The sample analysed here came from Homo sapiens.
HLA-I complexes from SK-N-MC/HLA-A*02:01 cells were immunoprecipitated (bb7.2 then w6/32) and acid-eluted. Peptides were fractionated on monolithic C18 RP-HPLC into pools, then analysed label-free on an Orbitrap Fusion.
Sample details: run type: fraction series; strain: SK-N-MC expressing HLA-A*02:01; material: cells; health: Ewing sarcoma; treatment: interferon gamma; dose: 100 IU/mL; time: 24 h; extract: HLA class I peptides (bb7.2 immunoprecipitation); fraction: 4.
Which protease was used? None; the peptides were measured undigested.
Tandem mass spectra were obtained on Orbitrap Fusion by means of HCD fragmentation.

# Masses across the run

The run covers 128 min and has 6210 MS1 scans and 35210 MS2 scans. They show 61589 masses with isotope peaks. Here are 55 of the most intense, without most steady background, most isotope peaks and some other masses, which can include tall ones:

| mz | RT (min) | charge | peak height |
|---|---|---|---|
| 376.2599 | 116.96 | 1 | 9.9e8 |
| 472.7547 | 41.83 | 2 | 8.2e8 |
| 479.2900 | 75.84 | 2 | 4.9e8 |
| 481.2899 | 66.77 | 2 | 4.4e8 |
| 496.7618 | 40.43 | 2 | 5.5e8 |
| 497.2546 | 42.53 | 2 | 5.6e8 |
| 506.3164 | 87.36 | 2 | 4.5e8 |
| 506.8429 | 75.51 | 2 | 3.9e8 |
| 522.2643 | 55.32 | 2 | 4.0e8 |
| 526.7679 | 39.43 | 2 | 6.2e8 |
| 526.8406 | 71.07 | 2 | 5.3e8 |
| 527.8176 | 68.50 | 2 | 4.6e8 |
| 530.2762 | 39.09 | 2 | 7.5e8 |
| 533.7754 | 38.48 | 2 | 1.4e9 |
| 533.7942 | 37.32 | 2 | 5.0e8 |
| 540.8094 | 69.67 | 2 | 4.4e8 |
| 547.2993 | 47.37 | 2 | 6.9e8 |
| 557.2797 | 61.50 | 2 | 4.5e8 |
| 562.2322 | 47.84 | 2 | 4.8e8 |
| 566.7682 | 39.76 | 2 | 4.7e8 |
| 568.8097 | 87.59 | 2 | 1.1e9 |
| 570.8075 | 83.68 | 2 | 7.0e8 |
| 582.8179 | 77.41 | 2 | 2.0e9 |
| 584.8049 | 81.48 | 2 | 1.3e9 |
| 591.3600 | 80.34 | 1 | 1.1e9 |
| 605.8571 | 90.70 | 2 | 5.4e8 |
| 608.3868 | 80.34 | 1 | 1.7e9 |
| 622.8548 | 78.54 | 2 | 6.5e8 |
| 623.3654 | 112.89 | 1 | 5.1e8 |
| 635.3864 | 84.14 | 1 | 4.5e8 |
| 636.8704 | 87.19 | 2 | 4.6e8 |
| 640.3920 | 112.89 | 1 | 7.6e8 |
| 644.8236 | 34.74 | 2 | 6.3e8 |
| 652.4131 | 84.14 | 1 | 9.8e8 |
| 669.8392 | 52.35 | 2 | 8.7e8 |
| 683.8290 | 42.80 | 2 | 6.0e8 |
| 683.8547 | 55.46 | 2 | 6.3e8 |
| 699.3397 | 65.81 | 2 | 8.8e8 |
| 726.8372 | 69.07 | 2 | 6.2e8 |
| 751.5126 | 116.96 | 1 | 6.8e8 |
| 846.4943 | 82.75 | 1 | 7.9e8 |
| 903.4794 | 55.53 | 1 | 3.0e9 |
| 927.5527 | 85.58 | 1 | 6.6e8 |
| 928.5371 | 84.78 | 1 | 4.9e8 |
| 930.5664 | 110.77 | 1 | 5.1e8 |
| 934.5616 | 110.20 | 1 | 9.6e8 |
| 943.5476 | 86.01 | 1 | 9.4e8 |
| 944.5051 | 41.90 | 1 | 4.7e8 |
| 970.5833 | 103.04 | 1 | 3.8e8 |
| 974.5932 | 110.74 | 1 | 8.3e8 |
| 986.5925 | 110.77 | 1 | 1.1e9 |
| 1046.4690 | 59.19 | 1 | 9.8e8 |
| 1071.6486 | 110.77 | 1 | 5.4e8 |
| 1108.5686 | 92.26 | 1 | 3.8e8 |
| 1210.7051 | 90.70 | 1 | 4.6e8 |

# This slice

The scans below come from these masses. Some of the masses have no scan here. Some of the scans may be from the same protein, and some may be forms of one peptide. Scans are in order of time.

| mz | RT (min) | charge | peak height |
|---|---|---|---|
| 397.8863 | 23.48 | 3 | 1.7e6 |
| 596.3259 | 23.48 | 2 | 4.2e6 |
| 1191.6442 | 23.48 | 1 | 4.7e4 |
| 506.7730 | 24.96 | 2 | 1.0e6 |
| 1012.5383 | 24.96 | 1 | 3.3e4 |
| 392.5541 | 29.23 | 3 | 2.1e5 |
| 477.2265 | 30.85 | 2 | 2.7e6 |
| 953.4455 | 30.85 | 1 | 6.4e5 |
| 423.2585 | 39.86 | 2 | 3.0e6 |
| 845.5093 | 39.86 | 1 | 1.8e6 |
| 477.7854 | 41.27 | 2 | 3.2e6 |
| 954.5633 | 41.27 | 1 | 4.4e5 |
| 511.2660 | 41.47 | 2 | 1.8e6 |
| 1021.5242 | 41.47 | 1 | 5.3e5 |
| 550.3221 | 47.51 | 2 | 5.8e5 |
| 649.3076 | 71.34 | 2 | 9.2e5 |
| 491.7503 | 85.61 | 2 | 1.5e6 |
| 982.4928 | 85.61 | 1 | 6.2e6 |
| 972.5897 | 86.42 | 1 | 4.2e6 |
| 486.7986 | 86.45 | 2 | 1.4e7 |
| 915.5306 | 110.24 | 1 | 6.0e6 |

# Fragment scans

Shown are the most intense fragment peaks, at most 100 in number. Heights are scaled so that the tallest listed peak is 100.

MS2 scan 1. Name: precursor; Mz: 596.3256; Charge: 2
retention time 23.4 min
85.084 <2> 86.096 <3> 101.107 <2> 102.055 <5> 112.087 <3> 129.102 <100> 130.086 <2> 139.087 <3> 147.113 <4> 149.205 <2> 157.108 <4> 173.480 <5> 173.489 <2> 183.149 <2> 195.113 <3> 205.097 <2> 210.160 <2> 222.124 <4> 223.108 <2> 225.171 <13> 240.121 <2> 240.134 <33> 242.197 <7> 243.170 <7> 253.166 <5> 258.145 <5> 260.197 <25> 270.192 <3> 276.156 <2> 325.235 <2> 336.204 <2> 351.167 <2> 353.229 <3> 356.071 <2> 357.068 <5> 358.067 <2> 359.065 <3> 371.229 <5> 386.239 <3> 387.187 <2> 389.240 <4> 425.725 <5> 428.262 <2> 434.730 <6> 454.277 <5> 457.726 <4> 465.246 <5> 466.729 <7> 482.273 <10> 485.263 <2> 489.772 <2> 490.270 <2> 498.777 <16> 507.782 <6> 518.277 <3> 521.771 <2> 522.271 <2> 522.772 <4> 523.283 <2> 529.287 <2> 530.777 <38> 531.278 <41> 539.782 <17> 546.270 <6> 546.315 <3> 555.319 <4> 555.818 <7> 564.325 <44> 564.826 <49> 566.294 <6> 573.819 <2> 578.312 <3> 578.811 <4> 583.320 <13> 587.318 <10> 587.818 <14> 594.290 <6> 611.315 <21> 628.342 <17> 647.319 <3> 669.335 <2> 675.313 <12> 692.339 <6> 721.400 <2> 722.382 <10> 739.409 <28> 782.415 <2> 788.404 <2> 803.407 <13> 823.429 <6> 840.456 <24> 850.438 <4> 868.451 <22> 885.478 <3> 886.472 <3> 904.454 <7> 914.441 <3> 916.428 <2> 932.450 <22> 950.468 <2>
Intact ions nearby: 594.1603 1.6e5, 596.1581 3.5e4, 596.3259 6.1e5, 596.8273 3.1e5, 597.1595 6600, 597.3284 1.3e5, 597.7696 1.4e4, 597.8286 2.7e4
Assignment: RLM[Oxidation]EEKEKL, confident, 99%
Source protein: Dehydrodolichyl diphosphate synthase complex subunit DHDDS (DHDDS, Q86SQ9)
Peak labels: 564.826 -> precursor-CH4SO++ isotope | 564.325 -> precursor-CH4SO++ | 531.278 -> b8++ isotope | 530.777 -> b8++ | 739.409 -> b6-CH4SO+ | 260.197 -> y2+ | 868.451 -> b7-CH4SO+ | 932.450 -> b7+ | 611.315 -> b5-CH4SO+ | 587.818 -> precursor-H2O++ isotope | 803.407 -> b6+ | 675.313 -> b5+ | 482.273 -> b4-CH4SO+ | 587.318 -> precursor-H2O++ | 243.170 -> y2-NH3+ | 242.197 -> a2+ | 904.454 -> a7+ | 466.729 -> b7++ | 546.270 -> b4+ | 102.055 -> imm(E) | 371.229 -> y3-H2O+ | 253.166 -> b2-NH3+ | 389.240 -> y3+ | 457.726 -> b7-H2O++ | 353.229 -> b3-CH4SO+ | 914.441 -> b7-H2O+ | 518.277 -> y8++ | 386.239 -> KEK internal | 86.096 -> imm(L/I) | 647.319 -> a5+ | 112.087 -> imm(R-NH3) | 270.192 -> b2+ | 101.107 -> imm(K) | 387.187 -> EEK internal | 521.771 -> b8-H2O++

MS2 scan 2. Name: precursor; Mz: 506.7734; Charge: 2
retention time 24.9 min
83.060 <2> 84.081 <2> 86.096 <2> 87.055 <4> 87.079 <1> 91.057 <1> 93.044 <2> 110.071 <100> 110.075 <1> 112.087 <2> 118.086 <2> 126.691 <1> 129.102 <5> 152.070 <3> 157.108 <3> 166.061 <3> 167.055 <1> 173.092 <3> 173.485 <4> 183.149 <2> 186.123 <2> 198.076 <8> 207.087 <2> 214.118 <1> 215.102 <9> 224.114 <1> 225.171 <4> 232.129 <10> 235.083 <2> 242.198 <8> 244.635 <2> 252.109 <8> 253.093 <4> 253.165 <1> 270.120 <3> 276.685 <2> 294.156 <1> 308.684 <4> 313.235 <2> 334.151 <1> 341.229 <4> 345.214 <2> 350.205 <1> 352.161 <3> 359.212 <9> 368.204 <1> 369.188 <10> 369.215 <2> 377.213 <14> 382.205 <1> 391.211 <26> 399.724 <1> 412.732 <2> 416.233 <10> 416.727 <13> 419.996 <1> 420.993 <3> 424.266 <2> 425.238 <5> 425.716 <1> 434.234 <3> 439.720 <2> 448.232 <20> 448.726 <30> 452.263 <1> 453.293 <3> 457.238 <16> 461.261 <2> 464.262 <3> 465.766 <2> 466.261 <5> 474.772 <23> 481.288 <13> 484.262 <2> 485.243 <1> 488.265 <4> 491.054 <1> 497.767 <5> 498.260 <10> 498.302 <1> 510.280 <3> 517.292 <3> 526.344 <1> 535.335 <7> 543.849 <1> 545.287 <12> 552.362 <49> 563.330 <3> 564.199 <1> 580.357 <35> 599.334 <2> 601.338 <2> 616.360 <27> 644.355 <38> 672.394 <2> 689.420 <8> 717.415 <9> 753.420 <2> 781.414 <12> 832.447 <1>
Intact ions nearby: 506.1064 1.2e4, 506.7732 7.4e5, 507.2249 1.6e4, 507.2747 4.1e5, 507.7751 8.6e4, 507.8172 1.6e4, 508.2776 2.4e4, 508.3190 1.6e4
Assignment: RIAM[Oxidation]GVHNV, confident, 99%
Source protein: G protein-coupled receptor associated sorting protein 3 (GPRASP3, Q6PI77)
Peak labels: 110.071 -> imm(H) | 644.355 -> b6+ | 580.357 -> b6-CH4SO+ | 616.360 -> a6+ | 391.211 -> b7++ | 474.772 -> precursor-CH4SO++ | 448.232 -> b8++ | 481.288 -> b5-CH4SO+ | 781.414 -> b7+ | 545.287 -> b5+ | 369.188 -> y3+ | 232.129 -> y2+ | 498.260 -> precursor-NH3++ | 717.415 -> b7-CH4SO+ | 215.102 -> y2-NH3+ | 252.109 -> HN internal | 242.198 -> a2+ | 497.767 -> precursor-H2O++ | 87.055 -> imm(N) | 488.265 -> b4+ | 341.229 -> b3+ | 517.292 -> a5+ | 352.161 -> y3-NH3+ | 112.087 -> imm(R-NH3) | 753.420 -> a7+ | 244.635 -> b4++ | 86.096 -> imm(L/I) | 424.266 -> b4-CH4SO+ | 439.720 -> b8-NH3++ | 118.086 -> y1+ | 313.235 -> a3+ | 224.114 -> HN-CO internal | 382.205 -> b7-H2O++ | 253.165 -> b2-NH3+ | 294.156 -> GVH internal | 214.118 -> y2-H2O+

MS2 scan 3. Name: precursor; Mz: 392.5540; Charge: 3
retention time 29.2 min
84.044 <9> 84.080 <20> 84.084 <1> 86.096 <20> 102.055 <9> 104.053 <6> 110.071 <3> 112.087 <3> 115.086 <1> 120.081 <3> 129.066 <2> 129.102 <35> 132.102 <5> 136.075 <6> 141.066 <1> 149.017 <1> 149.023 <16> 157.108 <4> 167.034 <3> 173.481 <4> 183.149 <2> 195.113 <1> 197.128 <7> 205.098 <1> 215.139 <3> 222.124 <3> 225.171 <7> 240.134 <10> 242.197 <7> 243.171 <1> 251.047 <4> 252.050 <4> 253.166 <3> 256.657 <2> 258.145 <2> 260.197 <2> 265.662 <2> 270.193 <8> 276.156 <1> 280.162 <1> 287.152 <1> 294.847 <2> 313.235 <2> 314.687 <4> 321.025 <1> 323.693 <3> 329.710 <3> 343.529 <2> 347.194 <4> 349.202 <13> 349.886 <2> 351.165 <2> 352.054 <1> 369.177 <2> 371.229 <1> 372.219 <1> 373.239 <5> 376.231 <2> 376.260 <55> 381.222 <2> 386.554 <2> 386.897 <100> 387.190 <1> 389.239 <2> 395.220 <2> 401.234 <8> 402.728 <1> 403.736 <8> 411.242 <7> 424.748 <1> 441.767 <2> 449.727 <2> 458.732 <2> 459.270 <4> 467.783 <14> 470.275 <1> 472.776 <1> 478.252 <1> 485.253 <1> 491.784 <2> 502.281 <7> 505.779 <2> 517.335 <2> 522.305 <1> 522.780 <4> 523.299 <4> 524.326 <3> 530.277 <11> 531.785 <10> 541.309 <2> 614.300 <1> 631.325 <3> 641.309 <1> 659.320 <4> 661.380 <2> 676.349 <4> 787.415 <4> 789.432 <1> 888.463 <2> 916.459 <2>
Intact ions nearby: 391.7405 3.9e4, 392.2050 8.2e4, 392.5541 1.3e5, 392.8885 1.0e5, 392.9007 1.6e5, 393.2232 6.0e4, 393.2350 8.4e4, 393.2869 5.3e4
Against scan 1, this peptide measures about 16.00 Da lighter. The peaks in common include that scan's b2+, y2+ and y3+. Moved by the same mass, divided by the ion's charge: scan 1's b4+ to 530.277, b5+ to 659.320, b6+ to 787.415, b7+ to 916.459, b7++ to 458.732.
Assignment: RLMEEKEKL, confident, 99%
Source protein: Dehydrodolichyl diphosphate synthase complex subunit DHDDS (DHDDS, Q86SQ9)
Peak labels: 84.080 -> imm(K-NH3) | 86.096 -> imm(L/I) | 530.277 -> b4+ | 102.055 -> imm(E) | 84.044 -> imm(E-H2O) | 270.193 -> b2+ | 401.234 -> b3+ | 502.281 -> a4+ | 242.197 -> a2+ | 104.053 -> imm(M) | 373.239 -> a3+ | 132.102 -> y1+ | 522.780 -> b8++ | 659.320 -> b5+ | 787.415 -> b6+ | 314.687 -> y5-H2O++ | 112.087 -> imm(R-NH3) | 323.693 -> y5++ | 253.166 -> b2-NH3+ | 631.325 -> a5+ | 458.732 -> b7++ | 916.459 -> b7+ | 449.727 -> b7-H2O++ | 386.554 -> precursor-H2O+++ | 260.197 -> y2+ | 888.463 -> a7+ | 389.239 -> y3+ | 369.177 -> EEK-H2O internal | 517.335 -> y4+ | 243.171 -> y2-NH3+ | 371.229 -> y3-H2O+ | 387.190 -> EEK internal | 641.309 -> b5-H2O+

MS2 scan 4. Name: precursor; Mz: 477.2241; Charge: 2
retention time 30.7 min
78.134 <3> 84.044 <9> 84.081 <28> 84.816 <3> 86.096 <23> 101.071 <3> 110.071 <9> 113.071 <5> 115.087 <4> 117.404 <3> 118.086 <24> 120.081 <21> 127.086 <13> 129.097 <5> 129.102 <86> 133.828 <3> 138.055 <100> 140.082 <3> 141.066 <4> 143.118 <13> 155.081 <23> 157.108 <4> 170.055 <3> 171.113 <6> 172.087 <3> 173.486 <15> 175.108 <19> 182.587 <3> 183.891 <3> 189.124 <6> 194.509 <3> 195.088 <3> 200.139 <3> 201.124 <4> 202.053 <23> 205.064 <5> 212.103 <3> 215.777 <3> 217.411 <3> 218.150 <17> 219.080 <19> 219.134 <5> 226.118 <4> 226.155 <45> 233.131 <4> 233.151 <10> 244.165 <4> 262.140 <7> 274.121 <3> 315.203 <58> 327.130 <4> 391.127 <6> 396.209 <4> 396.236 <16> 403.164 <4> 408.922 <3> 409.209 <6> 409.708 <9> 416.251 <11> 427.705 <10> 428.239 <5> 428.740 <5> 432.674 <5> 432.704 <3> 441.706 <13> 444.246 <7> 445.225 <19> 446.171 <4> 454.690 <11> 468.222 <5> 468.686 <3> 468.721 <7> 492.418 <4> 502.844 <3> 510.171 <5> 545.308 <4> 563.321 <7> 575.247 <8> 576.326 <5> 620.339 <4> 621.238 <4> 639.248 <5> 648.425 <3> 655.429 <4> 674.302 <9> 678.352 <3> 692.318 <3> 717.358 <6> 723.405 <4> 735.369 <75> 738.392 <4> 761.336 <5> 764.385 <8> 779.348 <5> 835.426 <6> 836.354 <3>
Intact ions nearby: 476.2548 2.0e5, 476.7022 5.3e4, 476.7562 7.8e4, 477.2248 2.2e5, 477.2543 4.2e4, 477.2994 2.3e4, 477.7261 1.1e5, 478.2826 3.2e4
Assignment: AM[Oxidation]GDFTPKA, confident, 99%
Source protein: G protein-coupled receptor associated sorting protein 3 (GPRASP3, Q6PI77)
Peak labels: 735.369 -> y7+ | 315.203 -> y3+ | 84.081 -> imm(K-NH3) | 155.081 -> b2-CH4SO+ | 120.081 -> imm(F) | 219.080 -> b2+ | 445.225 -> precursor-CH4SO++ | 218.150 -> y2+ | 441.706 -> y8++ | 416.251 -> y4+ | 409.708 -> y8-CH4SO++ | 575.247 -> b6-CH4SO+ | 563.321 -> y5+ | 717.358 -> y7-H2O+ | 391.127 -> b4+ | 468.222 -> precursor-H2O++ | 639.248 -> b6+ | 327.130 -> b4-CH4SO+ | 621.238 -> b6-H2O+ | 545.308 -> y5-H2O+ | 201.124 -> y2-NH3+ | 678.352 -> y6+ | 432.704 -> b8++ | 212.103 -> b3-CH4SO+ | 200.139 -> y2-H2O+

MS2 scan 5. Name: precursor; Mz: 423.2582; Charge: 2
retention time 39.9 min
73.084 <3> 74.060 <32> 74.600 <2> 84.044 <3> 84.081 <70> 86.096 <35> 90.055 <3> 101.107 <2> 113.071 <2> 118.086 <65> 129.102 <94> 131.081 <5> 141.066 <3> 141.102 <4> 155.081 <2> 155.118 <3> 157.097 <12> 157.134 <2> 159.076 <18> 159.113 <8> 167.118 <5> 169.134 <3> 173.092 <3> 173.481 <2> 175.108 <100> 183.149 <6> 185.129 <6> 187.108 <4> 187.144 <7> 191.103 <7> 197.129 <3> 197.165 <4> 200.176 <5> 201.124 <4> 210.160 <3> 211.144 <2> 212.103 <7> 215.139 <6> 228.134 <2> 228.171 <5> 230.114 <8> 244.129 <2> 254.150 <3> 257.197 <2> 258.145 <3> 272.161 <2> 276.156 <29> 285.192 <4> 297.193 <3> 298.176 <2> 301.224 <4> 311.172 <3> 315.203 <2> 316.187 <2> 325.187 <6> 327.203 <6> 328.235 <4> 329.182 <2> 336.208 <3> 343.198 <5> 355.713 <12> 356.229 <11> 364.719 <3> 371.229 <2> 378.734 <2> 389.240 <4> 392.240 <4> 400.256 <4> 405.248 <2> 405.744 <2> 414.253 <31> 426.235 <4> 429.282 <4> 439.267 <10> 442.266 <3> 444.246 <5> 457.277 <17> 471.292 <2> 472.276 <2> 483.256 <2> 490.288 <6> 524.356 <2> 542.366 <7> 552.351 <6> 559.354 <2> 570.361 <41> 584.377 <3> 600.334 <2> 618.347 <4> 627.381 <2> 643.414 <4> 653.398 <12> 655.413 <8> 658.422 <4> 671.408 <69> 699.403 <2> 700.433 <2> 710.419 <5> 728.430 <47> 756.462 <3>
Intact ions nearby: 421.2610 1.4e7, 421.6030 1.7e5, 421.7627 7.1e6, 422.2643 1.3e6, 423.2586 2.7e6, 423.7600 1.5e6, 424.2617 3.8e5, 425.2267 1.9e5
Assignment: KVGATLTGV, confident, 99%
Source protein: Mitochondrial ubiquitin ligase activator of NFKB 1 (MUL1, Q969V5)
Peak labels: 175.108 -> y2+ | 84.081 -> imm(K-NH3) | 671.408 -> b7+ | 118.086 -> y1+ | 728.430 -> b8+ | 570.361 -> b6+ | 86.096 -> imm(L/I) | 74.060 -> imm(T) | 414.253 -> precursor-H2O++ | 276.156 -> y3+ | 159.076 -> TG internal | 457.277 -> b5+ | 157.097 -> y2-H2O+ | 653.398 -> b7-H2O+ | 355.713 -> b8-H2O++ | 356.229 -> b4+ | 439.267 -> b5-H2O+ | 230.114 -> GAT internal | 542.366 -> a6+ | 212.103 -> GAT-H2O internal | 187.144 -> TL-CO internal | 327.203 -> b7-H2O++ | 490.288 -> y5+ | 552.351 -> b6-H2O+ | 215.139 -> TL internal | 343.198 -> GATL internal | 200.176 -> a2+ | 710.419 -> b8-H2O+ | 131.081 -> TG-CO internal | 228.171 -> b2+ | 389.240 -> y4+ | 429.282 -> a5+ | 643.414 -> a7+ | 618.347 -> y7+ | 328.235 -> a4+ | 285.192 -> b3+ | 197.129 -> TL-H2O internal | 336.208 -> b7++ | 173.092 -> AT internal | 141.066 -> TG-H2O internal | 210.160 -> b2-H2O+ | 254.150 -> LTG-H2O internal | 364.719 -> b8++ | 258.145 -> y3-H2O+ | 316.187 -> TLT internal | 101.107 -> a1+ | 257.197 -> a3+ | 329.182 -> VGAT internal | 371.229 -> y4-H2O+ | 298.176 -> TLT-H2O internal | 472.276 -> y5-H2O+ | 272.161 -> LTG internal | 600.334 -> y7-H2O+ | 155.081 -> AT-H2O internal | 228.134 -> VGA internal | 211.144 -> b2-NH3+ | 700.433 -> a8+ | 699.403 -> y8-H2O+

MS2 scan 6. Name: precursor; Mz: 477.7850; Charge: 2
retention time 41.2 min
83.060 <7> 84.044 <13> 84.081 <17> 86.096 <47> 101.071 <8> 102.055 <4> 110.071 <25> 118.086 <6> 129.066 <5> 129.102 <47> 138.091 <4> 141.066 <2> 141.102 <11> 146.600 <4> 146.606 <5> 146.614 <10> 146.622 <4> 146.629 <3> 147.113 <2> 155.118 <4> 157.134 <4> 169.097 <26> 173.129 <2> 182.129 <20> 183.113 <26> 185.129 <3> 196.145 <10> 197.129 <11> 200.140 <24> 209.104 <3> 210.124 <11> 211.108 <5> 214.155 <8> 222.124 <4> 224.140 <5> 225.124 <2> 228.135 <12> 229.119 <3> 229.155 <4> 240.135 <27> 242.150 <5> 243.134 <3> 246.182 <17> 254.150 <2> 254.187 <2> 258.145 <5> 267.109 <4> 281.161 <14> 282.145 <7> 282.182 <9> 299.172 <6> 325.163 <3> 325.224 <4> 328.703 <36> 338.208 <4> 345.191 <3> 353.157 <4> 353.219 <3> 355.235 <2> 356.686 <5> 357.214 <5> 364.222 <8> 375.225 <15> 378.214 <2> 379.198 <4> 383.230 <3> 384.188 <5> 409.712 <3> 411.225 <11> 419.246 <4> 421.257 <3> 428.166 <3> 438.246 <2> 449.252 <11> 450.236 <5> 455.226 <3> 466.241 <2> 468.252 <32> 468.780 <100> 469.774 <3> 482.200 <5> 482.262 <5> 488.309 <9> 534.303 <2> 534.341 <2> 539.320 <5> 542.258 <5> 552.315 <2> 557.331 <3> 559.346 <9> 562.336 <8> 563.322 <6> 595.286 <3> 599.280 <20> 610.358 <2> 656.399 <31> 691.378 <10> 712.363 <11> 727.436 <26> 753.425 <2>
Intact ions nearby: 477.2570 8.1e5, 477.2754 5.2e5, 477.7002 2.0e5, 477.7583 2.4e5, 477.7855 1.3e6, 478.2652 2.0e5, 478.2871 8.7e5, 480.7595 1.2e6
Assignment: QVAPAIEKV, confident, 99%
Source protein: Microtubule cross-linking factor 1 (MTCL1, Q9Y4B5)
Peak labels: 468.780 -> precursor-H2O++ | 86.096 -> imm(L/I) | 328.703 -> y6++ | 656.399 -> y6+ | 240.135 -> APA internal | 727.436 -> y7+ | 169.097 -> AP internal | 200.140 -> a2+ | 246.182 -> y2+ | 84.081 -> imm(K-NH3) | 375.225 -> y3+ | 281.161 -> b3-H2O+ | 84.044 -> imm(E-H2O) | 228.135 -> b2+ | 411.225 -> PAIE internal | 210.124 -> b2-H2O+ | 449.252 -> b5-H2O+ | 141.102 -> AP-CO internal | 691.378 -> b7-H2O+ | 559.346 -> y5+ | 488.309 -> y4+ | 282.182 -> PAI internal | 562.336 -> b6-H2O+ | 101.071 -> a1+ | 364.222 -> y7++ | 282.145 -> b3-NH3+ | 563.322 -> b6-NH3+ | 299.172 -> b3+ | 118.086 -> y1+ | 450.236 -> b5-NH3+ | 357.214 -> y3-H2O+ | 258.145 -> EK internal | 211.108 -> b2-NH3+ | 539.320 -> PAIEK internal | 102.055 -> imm(E) | 157.134 -> AI-CO internal | 419.246 -> b8++ | 229.155 -> y2-NH3+ | 379.198 -> b4-NH3+ | 353.219 -> APAI internal | 243.134 -> IE internal | 185.129 -> AI internal | 225.124 -> IE-H2O internal | 378.214 -> b4-H2O+
Probable co-eluting peptide: QLLGSAHEV, 2+, precursor 477.26. Ions: 242.150 -> b2+ | 355.235 -> b3+ | 384.188 -> y3+ | 455.226 -> y4+ | 542.258 -> y5+ | 599.280 -> y6+ | 712.363 -> y7+

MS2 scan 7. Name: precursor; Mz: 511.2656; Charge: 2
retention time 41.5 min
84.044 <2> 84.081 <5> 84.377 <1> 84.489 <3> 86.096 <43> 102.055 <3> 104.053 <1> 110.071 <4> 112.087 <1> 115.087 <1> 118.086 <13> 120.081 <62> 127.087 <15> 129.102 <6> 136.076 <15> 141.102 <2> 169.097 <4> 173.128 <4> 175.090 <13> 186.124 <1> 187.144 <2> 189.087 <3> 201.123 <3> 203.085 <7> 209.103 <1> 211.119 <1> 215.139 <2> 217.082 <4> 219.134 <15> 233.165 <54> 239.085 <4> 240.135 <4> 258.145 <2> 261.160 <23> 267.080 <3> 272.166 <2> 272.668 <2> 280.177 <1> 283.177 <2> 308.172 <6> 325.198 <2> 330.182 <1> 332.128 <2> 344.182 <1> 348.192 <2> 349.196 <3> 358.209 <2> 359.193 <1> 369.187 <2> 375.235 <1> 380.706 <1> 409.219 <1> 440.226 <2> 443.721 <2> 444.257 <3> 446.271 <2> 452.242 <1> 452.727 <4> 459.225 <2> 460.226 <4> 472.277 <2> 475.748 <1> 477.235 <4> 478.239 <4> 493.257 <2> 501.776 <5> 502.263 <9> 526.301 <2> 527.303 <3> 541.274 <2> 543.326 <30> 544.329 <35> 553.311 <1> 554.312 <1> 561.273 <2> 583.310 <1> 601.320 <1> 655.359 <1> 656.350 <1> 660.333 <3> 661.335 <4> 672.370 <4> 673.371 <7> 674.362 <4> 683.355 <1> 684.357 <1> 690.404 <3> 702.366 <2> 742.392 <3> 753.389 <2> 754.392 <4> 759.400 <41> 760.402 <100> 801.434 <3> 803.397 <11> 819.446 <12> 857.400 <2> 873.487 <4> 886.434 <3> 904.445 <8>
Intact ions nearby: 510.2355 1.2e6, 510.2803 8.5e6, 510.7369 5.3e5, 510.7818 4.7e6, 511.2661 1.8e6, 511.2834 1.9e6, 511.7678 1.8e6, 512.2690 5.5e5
Assignment: SLGTLAMETV, confident, 99%
Source protein: GEM-interacting protein (GMIP, Q9P107)
Peak labels: 86.096 -> imm(L/I) | 219.134 -> y2+ | 118.086 -> y1+ | 803.397 -> b8+ | 502.263 -> precursor-H2O++ | 904.445 -> b9+ | 173.128 -> a2+ | 240.135 -> b3-H2O+ | 201.123 -> b2+ | 102.055 -> imm(E) | 886.434 -> b9-H2O+ | 258.145 -> b3+ | 84.044 -> imm(E-H2O) | 472.277 -> b5+ | 104.053 -> imm(M) | 656.350 -> b7-H2O+ | 359.193 -> b4+
Probable co-eluting peptide: FISEPARTV, 2+, precursor 510.28. Ions: 261.160 -> b2+ | 348.192 -> b3+ | 375.235 -> y3+ | 446.271 -> y4+ | 477.235 -> b4+ | 543.326 -> y5+ | 672.370 -> y6+ | 759.400 -> y7+

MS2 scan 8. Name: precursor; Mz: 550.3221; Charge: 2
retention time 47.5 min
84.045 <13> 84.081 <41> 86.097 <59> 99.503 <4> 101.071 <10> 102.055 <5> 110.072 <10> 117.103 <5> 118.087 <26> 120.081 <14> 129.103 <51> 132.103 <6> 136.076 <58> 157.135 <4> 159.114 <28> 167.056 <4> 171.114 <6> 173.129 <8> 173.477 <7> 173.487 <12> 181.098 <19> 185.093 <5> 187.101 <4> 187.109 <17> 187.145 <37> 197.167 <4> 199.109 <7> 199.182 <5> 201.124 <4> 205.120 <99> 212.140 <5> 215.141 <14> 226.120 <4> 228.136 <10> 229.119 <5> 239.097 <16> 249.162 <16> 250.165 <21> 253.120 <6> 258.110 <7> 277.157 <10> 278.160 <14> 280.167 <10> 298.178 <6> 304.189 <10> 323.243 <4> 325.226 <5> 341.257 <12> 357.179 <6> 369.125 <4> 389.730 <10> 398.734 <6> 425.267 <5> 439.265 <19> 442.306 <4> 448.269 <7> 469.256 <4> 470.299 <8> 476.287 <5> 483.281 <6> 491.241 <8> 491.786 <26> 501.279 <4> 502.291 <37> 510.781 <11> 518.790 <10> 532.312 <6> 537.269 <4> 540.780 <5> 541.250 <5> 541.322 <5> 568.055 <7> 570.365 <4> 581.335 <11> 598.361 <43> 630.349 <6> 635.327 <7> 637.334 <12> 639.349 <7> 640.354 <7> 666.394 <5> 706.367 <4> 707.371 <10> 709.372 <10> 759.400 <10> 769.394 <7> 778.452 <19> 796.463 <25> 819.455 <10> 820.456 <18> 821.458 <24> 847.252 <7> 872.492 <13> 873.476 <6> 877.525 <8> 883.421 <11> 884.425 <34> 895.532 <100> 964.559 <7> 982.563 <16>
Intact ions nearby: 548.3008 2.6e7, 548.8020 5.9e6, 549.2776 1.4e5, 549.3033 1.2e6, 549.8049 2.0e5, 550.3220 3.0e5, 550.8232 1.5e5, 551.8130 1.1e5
Assignment: KIVEQPTVSV, confident, 99%
Source protein: DNA polymerase delta subunit 3 (POLD3, Q15054)
Peak labels: 895.532 -> b8+ | 205.120 -> y2+ | 86.097 -> imm(L/I) | 598.361 -> b5+ | 84.081 -> imm(K-NH3) | 502.291 -> y5+ | 118.087 -> y1+ | 491.786 -> b9++ | 796.463 -> b7+ | 439.265 -> b8-H2O++ | 778.452 -> b7-H2O+ | 181.098 -> PT-H2O internal | 187.109 -> y2-H2O+ | 982.563 -> b9+ | 84.045 -> imm(E-H2O) | 341.257 -> b3+ | 581.335 -> b5-NH3+ | 280.167 -> PTV-H2O internal | 304.189 -> y3+ | 101.071 -> imm(Q) | 389.730 -> b7-H2O++ | 759.400 -> y7+ | 877.525 -> b8-H2O+ | 173.129 -> TV-CO internal | 470.299 -> b4+ | 258.110 -> EQ internal | 964.559 -> b9-H2O+ | 199.109 -> PT internal | 448.269 -> b8++ | 298.178 -> PTV internal | 630.349 -> y6+ | 171.114 -> PT-CO internal | 398.734 -> b7++ | 357.179 -> VEQ internal | 541.322 -> precursor-H2O++ | 229.119 -> VE internal | 102.055 -> imm(E) | 570.365 -> a5+ | 442.306 -> a4+ | 226.120 -> QP internal | 323.243 -> b3-H2O+ | 201.124 -> TV internal

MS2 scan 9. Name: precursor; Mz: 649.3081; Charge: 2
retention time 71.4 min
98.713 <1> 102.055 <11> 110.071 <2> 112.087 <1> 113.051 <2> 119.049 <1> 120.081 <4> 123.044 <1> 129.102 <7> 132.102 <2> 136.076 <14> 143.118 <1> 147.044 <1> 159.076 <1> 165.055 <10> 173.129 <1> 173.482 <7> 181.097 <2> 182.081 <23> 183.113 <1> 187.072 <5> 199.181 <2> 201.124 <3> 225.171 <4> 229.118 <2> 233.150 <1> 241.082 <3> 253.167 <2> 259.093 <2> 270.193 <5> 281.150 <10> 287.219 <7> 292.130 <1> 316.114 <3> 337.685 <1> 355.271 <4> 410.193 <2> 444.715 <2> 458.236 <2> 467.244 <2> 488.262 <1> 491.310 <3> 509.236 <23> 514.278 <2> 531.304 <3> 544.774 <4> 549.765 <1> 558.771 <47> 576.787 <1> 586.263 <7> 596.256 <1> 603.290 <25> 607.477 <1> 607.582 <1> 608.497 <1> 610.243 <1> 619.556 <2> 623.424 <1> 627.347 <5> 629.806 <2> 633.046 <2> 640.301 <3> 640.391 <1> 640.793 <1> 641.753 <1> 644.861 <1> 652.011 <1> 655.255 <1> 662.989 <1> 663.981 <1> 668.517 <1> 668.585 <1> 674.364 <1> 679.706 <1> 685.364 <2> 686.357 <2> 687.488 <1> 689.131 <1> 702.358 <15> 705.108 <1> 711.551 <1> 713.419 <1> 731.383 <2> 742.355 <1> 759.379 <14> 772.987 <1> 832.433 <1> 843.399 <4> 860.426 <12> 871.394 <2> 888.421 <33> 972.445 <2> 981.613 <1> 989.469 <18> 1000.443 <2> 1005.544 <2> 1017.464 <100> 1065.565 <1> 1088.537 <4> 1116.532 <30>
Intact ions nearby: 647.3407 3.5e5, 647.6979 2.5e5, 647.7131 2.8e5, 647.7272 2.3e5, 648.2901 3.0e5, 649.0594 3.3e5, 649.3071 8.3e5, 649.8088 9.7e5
Assignment: unidentified

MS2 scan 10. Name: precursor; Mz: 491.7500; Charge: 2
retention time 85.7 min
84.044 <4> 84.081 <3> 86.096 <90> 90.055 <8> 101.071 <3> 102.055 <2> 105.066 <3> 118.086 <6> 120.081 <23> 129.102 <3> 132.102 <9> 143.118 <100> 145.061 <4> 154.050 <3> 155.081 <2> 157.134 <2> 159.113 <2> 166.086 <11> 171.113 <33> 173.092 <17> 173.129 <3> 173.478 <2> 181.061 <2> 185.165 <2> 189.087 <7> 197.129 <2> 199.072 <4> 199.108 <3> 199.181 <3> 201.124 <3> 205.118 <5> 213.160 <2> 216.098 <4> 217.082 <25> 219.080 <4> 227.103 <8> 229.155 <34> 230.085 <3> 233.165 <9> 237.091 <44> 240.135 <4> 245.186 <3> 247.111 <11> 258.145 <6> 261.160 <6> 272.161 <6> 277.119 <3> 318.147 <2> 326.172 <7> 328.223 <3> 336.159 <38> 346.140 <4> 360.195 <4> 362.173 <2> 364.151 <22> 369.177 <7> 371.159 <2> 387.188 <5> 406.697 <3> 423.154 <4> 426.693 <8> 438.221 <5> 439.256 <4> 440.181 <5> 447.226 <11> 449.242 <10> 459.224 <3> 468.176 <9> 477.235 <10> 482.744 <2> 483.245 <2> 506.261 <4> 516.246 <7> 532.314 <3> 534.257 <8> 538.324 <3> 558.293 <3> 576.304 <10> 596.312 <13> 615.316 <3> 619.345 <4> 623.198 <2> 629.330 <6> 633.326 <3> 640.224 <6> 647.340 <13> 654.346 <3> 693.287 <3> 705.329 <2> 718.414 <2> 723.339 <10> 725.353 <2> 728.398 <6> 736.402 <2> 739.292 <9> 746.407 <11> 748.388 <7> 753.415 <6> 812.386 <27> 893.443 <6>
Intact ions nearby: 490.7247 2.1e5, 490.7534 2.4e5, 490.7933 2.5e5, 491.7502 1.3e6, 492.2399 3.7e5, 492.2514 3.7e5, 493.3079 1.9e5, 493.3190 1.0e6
Assignment: GISEFIVM[Oxidation]A, confident, 99%
Source protein: NHP2-like protein 1 (SNU13, P55769)
Peak labels: 143.118 -> a2+ | 86.096 -> imm(L/I) | 237.091 -> y2+ | 336.159 -> y3+ | 171.113 -> b2+ | 812.386 -> y7+ | 217.082 -> SE internal | 120.081 -> imm(F) | 364.151 -> SEF internal | 173.092 -> y2-CH4SO+ | 596.312 -> y5+ | 647.340 -> b6+ | 247.111 -> VM[Oxidation] internal | 746.407 -> b7+ | 449.242 -> y4+ | 477.235 -> ISEF internal | 233.165 -> FI-CO internal | 534.257 -> b5+ | 90.055 -> y1+ | 516.246 -> b5-H2O+ | 189.087 -> SE-CO internal | 748.388 -> y7-CH4SO+ | 369.177 -> b4-H2O+ | 272.161 -> y3-CH4SO+ | 258.145 -> b3+ | 261.160 -> FI internal | 728.398 -> b7-H2O+ | 629.330 -> b6-H2O+ | 893.443 -> b8+ | 387.188 -> b4+ | 346.140 -> SEF-H2O internal | 506.261 -> a5+ | 84.044 -> imm(E-H2O) | 240.135 -> b3-H2O+ | 199.072 -> SE-H2O internal | 619.345 -> a6+ | 360.195 -> IVM[Oxidation] internal | 219.080 -> y2-H2O+ | 277.119 -> EF internal | 201.124 -> IS internal | 532.314 -> y5-CH4SO+ | 173.129 -> IS-CO internal | 213.160 -> IV internal | 102.055 -> imm(E) | 725.353 -> y6+ | 718.414 -> a7+ | 483.245 -> precursor-H2O++ isotope | 318.147 -> y3-H2O+ | 185.165 -> IV-CO internal | 482.744 -> precursor-H2O++

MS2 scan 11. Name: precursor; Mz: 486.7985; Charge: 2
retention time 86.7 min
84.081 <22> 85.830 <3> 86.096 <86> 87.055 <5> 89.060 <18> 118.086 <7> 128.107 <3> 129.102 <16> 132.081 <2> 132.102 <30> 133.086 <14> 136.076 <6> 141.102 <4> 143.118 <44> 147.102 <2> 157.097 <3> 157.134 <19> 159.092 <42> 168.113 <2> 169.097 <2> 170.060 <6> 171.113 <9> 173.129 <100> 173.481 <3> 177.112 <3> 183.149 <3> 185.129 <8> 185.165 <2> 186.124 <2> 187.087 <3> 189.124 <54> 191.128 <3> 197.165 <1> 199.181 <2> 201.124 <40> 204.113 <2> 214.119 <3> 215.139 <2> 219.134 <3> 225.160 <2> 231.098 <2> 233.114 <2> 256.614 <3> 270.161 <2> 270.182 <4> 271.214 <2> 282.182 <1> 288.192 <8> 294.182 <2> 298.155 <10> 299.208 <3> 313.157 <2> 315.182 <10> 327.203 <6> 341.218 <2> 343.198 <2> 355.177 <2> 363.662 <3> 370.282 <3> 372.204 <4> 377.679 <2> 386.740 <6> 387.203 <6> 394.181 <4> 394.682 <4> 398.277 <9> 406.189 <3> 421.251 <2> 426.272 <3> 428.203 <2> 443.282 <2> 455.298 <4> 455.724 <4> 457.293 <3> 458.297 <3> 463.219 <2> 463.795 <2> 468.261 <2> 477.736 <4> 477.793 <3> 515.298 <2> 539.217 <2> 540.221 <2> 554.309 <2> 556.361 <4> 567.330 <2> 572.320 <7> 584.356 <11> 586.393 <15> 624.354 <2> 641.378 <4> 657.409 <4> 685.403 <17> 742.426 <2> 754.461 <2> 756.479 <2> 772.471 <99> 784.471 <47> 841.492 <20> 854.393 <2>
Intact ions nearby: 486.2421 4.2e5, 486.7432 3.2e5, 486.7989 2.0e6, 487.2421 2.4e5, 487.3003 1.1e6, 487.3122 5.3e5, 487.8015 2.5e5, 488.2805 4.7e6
Assignment: SLWKGLVGI, confident, 99%
Source protein: ER membrane protein complex subunit 5 (MMGT1, Q8N4V1)
Peak labels: 173.129 -> a2+ | 772.471 -> y7+ | 86.096 -> imm(L/I) | 189.124 -> y2+ | 784.471 -> b7+ | 159.092 -> imm(W) | 201.124 -> b2+ | 132.102 -> y1+ | 84.081 -> imm(K-NH3) | 841.492 -> b8+ | 685.403 -> b6+ | 129.102 -> VG-CO internal | 586.393 -> y6+ | 315.182 -> WK internal | 171.113 -> y2-H2O+ | 398.277 -> KGLV internal | 288.192 -> y3+ | 572.320 -> b5+ | 386.740 -> y7++ | 327.203 -> GLVG internal | 387.203 -> b3+ | 270.182 -> y3-H2O+ | 657.409 -> a6+ | 372.204 -> WKG internal | 477.793 -> precursor-H2O++ | 299.208 -> KGL internal | 458.297 -> y5+ | 157.097 -> VG internal | 554.309 -> b5-H2O+ | 515.298 -> b4+ | 421.251 -> b8++ | 443.282 -> y8++ | 756.479 -> a7+ | 186.124 -> KG internal

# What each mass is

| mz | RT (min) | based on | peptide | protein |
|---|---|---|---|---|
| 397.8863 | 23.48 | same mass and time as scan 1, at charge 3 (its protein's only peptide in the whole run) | RLM[Oxidation]EEKEKL | DHDDS (rests on one peptide) |
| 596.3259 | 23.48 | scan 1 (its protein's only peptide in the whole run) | RLM[Oxidation]EEKEKL | DHDDS (rests on one peptide) |
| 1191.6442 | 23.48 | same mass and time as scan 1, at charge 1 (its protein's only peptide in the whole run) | RLM[Oxidation]EEKEKL | DHDDS (rests on one peptide) |
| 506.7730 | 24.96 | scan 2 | RIAM[Oxidation]GVHNV | GPRASP3 |
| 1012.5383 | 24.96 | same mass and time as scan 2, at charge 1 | RIAM[Oxidation]GVHNV | GPRASP3 |
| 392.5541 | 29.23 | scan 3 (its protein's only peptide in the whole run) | RLMEEKEKL | DHDDS (rests on one peptide) |
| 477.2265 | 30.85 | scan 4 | AM[Oxidation]GDFTPKA | GPRASP3 |
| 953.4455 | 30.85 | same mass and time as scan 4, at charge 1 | AM[Oxidation]GDFTPKA | GPRASP3 |
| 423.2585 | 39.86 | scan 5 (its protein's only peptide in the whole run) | KVGATLTGV | MUL1 (rests on one peptide) |
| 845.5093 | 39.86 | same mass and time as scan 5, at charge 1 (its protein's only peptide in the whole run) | KVGATLTGV | MUL1 (rests on one peptide) |
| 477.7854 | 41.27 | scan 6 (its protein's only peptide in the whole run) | QVAPAIEKV | MTCL1 (rests on one peptide) |
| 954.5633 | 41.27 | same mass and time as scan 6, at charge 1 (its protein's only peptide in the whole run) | QVAPAIEKV | MTCL1 (rests on one peptide) |
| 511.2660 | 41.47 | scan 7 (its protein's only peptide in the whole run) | SLGTLAMETV | GMIP (rests on one peptide) |
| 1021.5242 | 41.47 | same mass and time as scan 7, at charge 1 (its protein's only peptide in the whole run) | SLGTLAMETV | GMIP (rests on one peptide) |
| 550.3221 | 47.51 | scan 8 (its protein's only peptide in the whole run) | KIVEQPTVSV | POLD3 (rests on one peptide) |
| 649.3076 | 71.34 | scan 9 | unlabelled | - |
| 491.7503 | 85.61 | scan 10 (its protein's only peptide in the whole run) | GISEFIVM[Oxidation]A | SNU13 (rests on one peptide) |
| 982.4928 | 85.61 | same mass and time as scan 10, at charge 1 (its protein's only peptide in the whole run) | GISEFIVM[Oxidation]A | SNU13 (rests on one peptide) |
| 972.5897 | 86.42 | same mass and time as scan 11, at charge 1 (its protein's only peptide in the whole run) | SLWKGLVGI | MMGT1 (rests on one peptide) |
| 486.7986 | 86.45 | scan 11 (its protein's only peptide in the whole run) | SLWKGLVGI | MMGT1 (rests on one peptide) |
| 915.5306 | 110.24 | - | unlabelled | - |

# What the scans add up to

- Scans 2 and 4: 2 peptides of G protein-coupled receptor associated sorting protein 3 (GPRASP3, Q6PI77). These scans cover residues 84-92 and 345-353 of its 547 residues.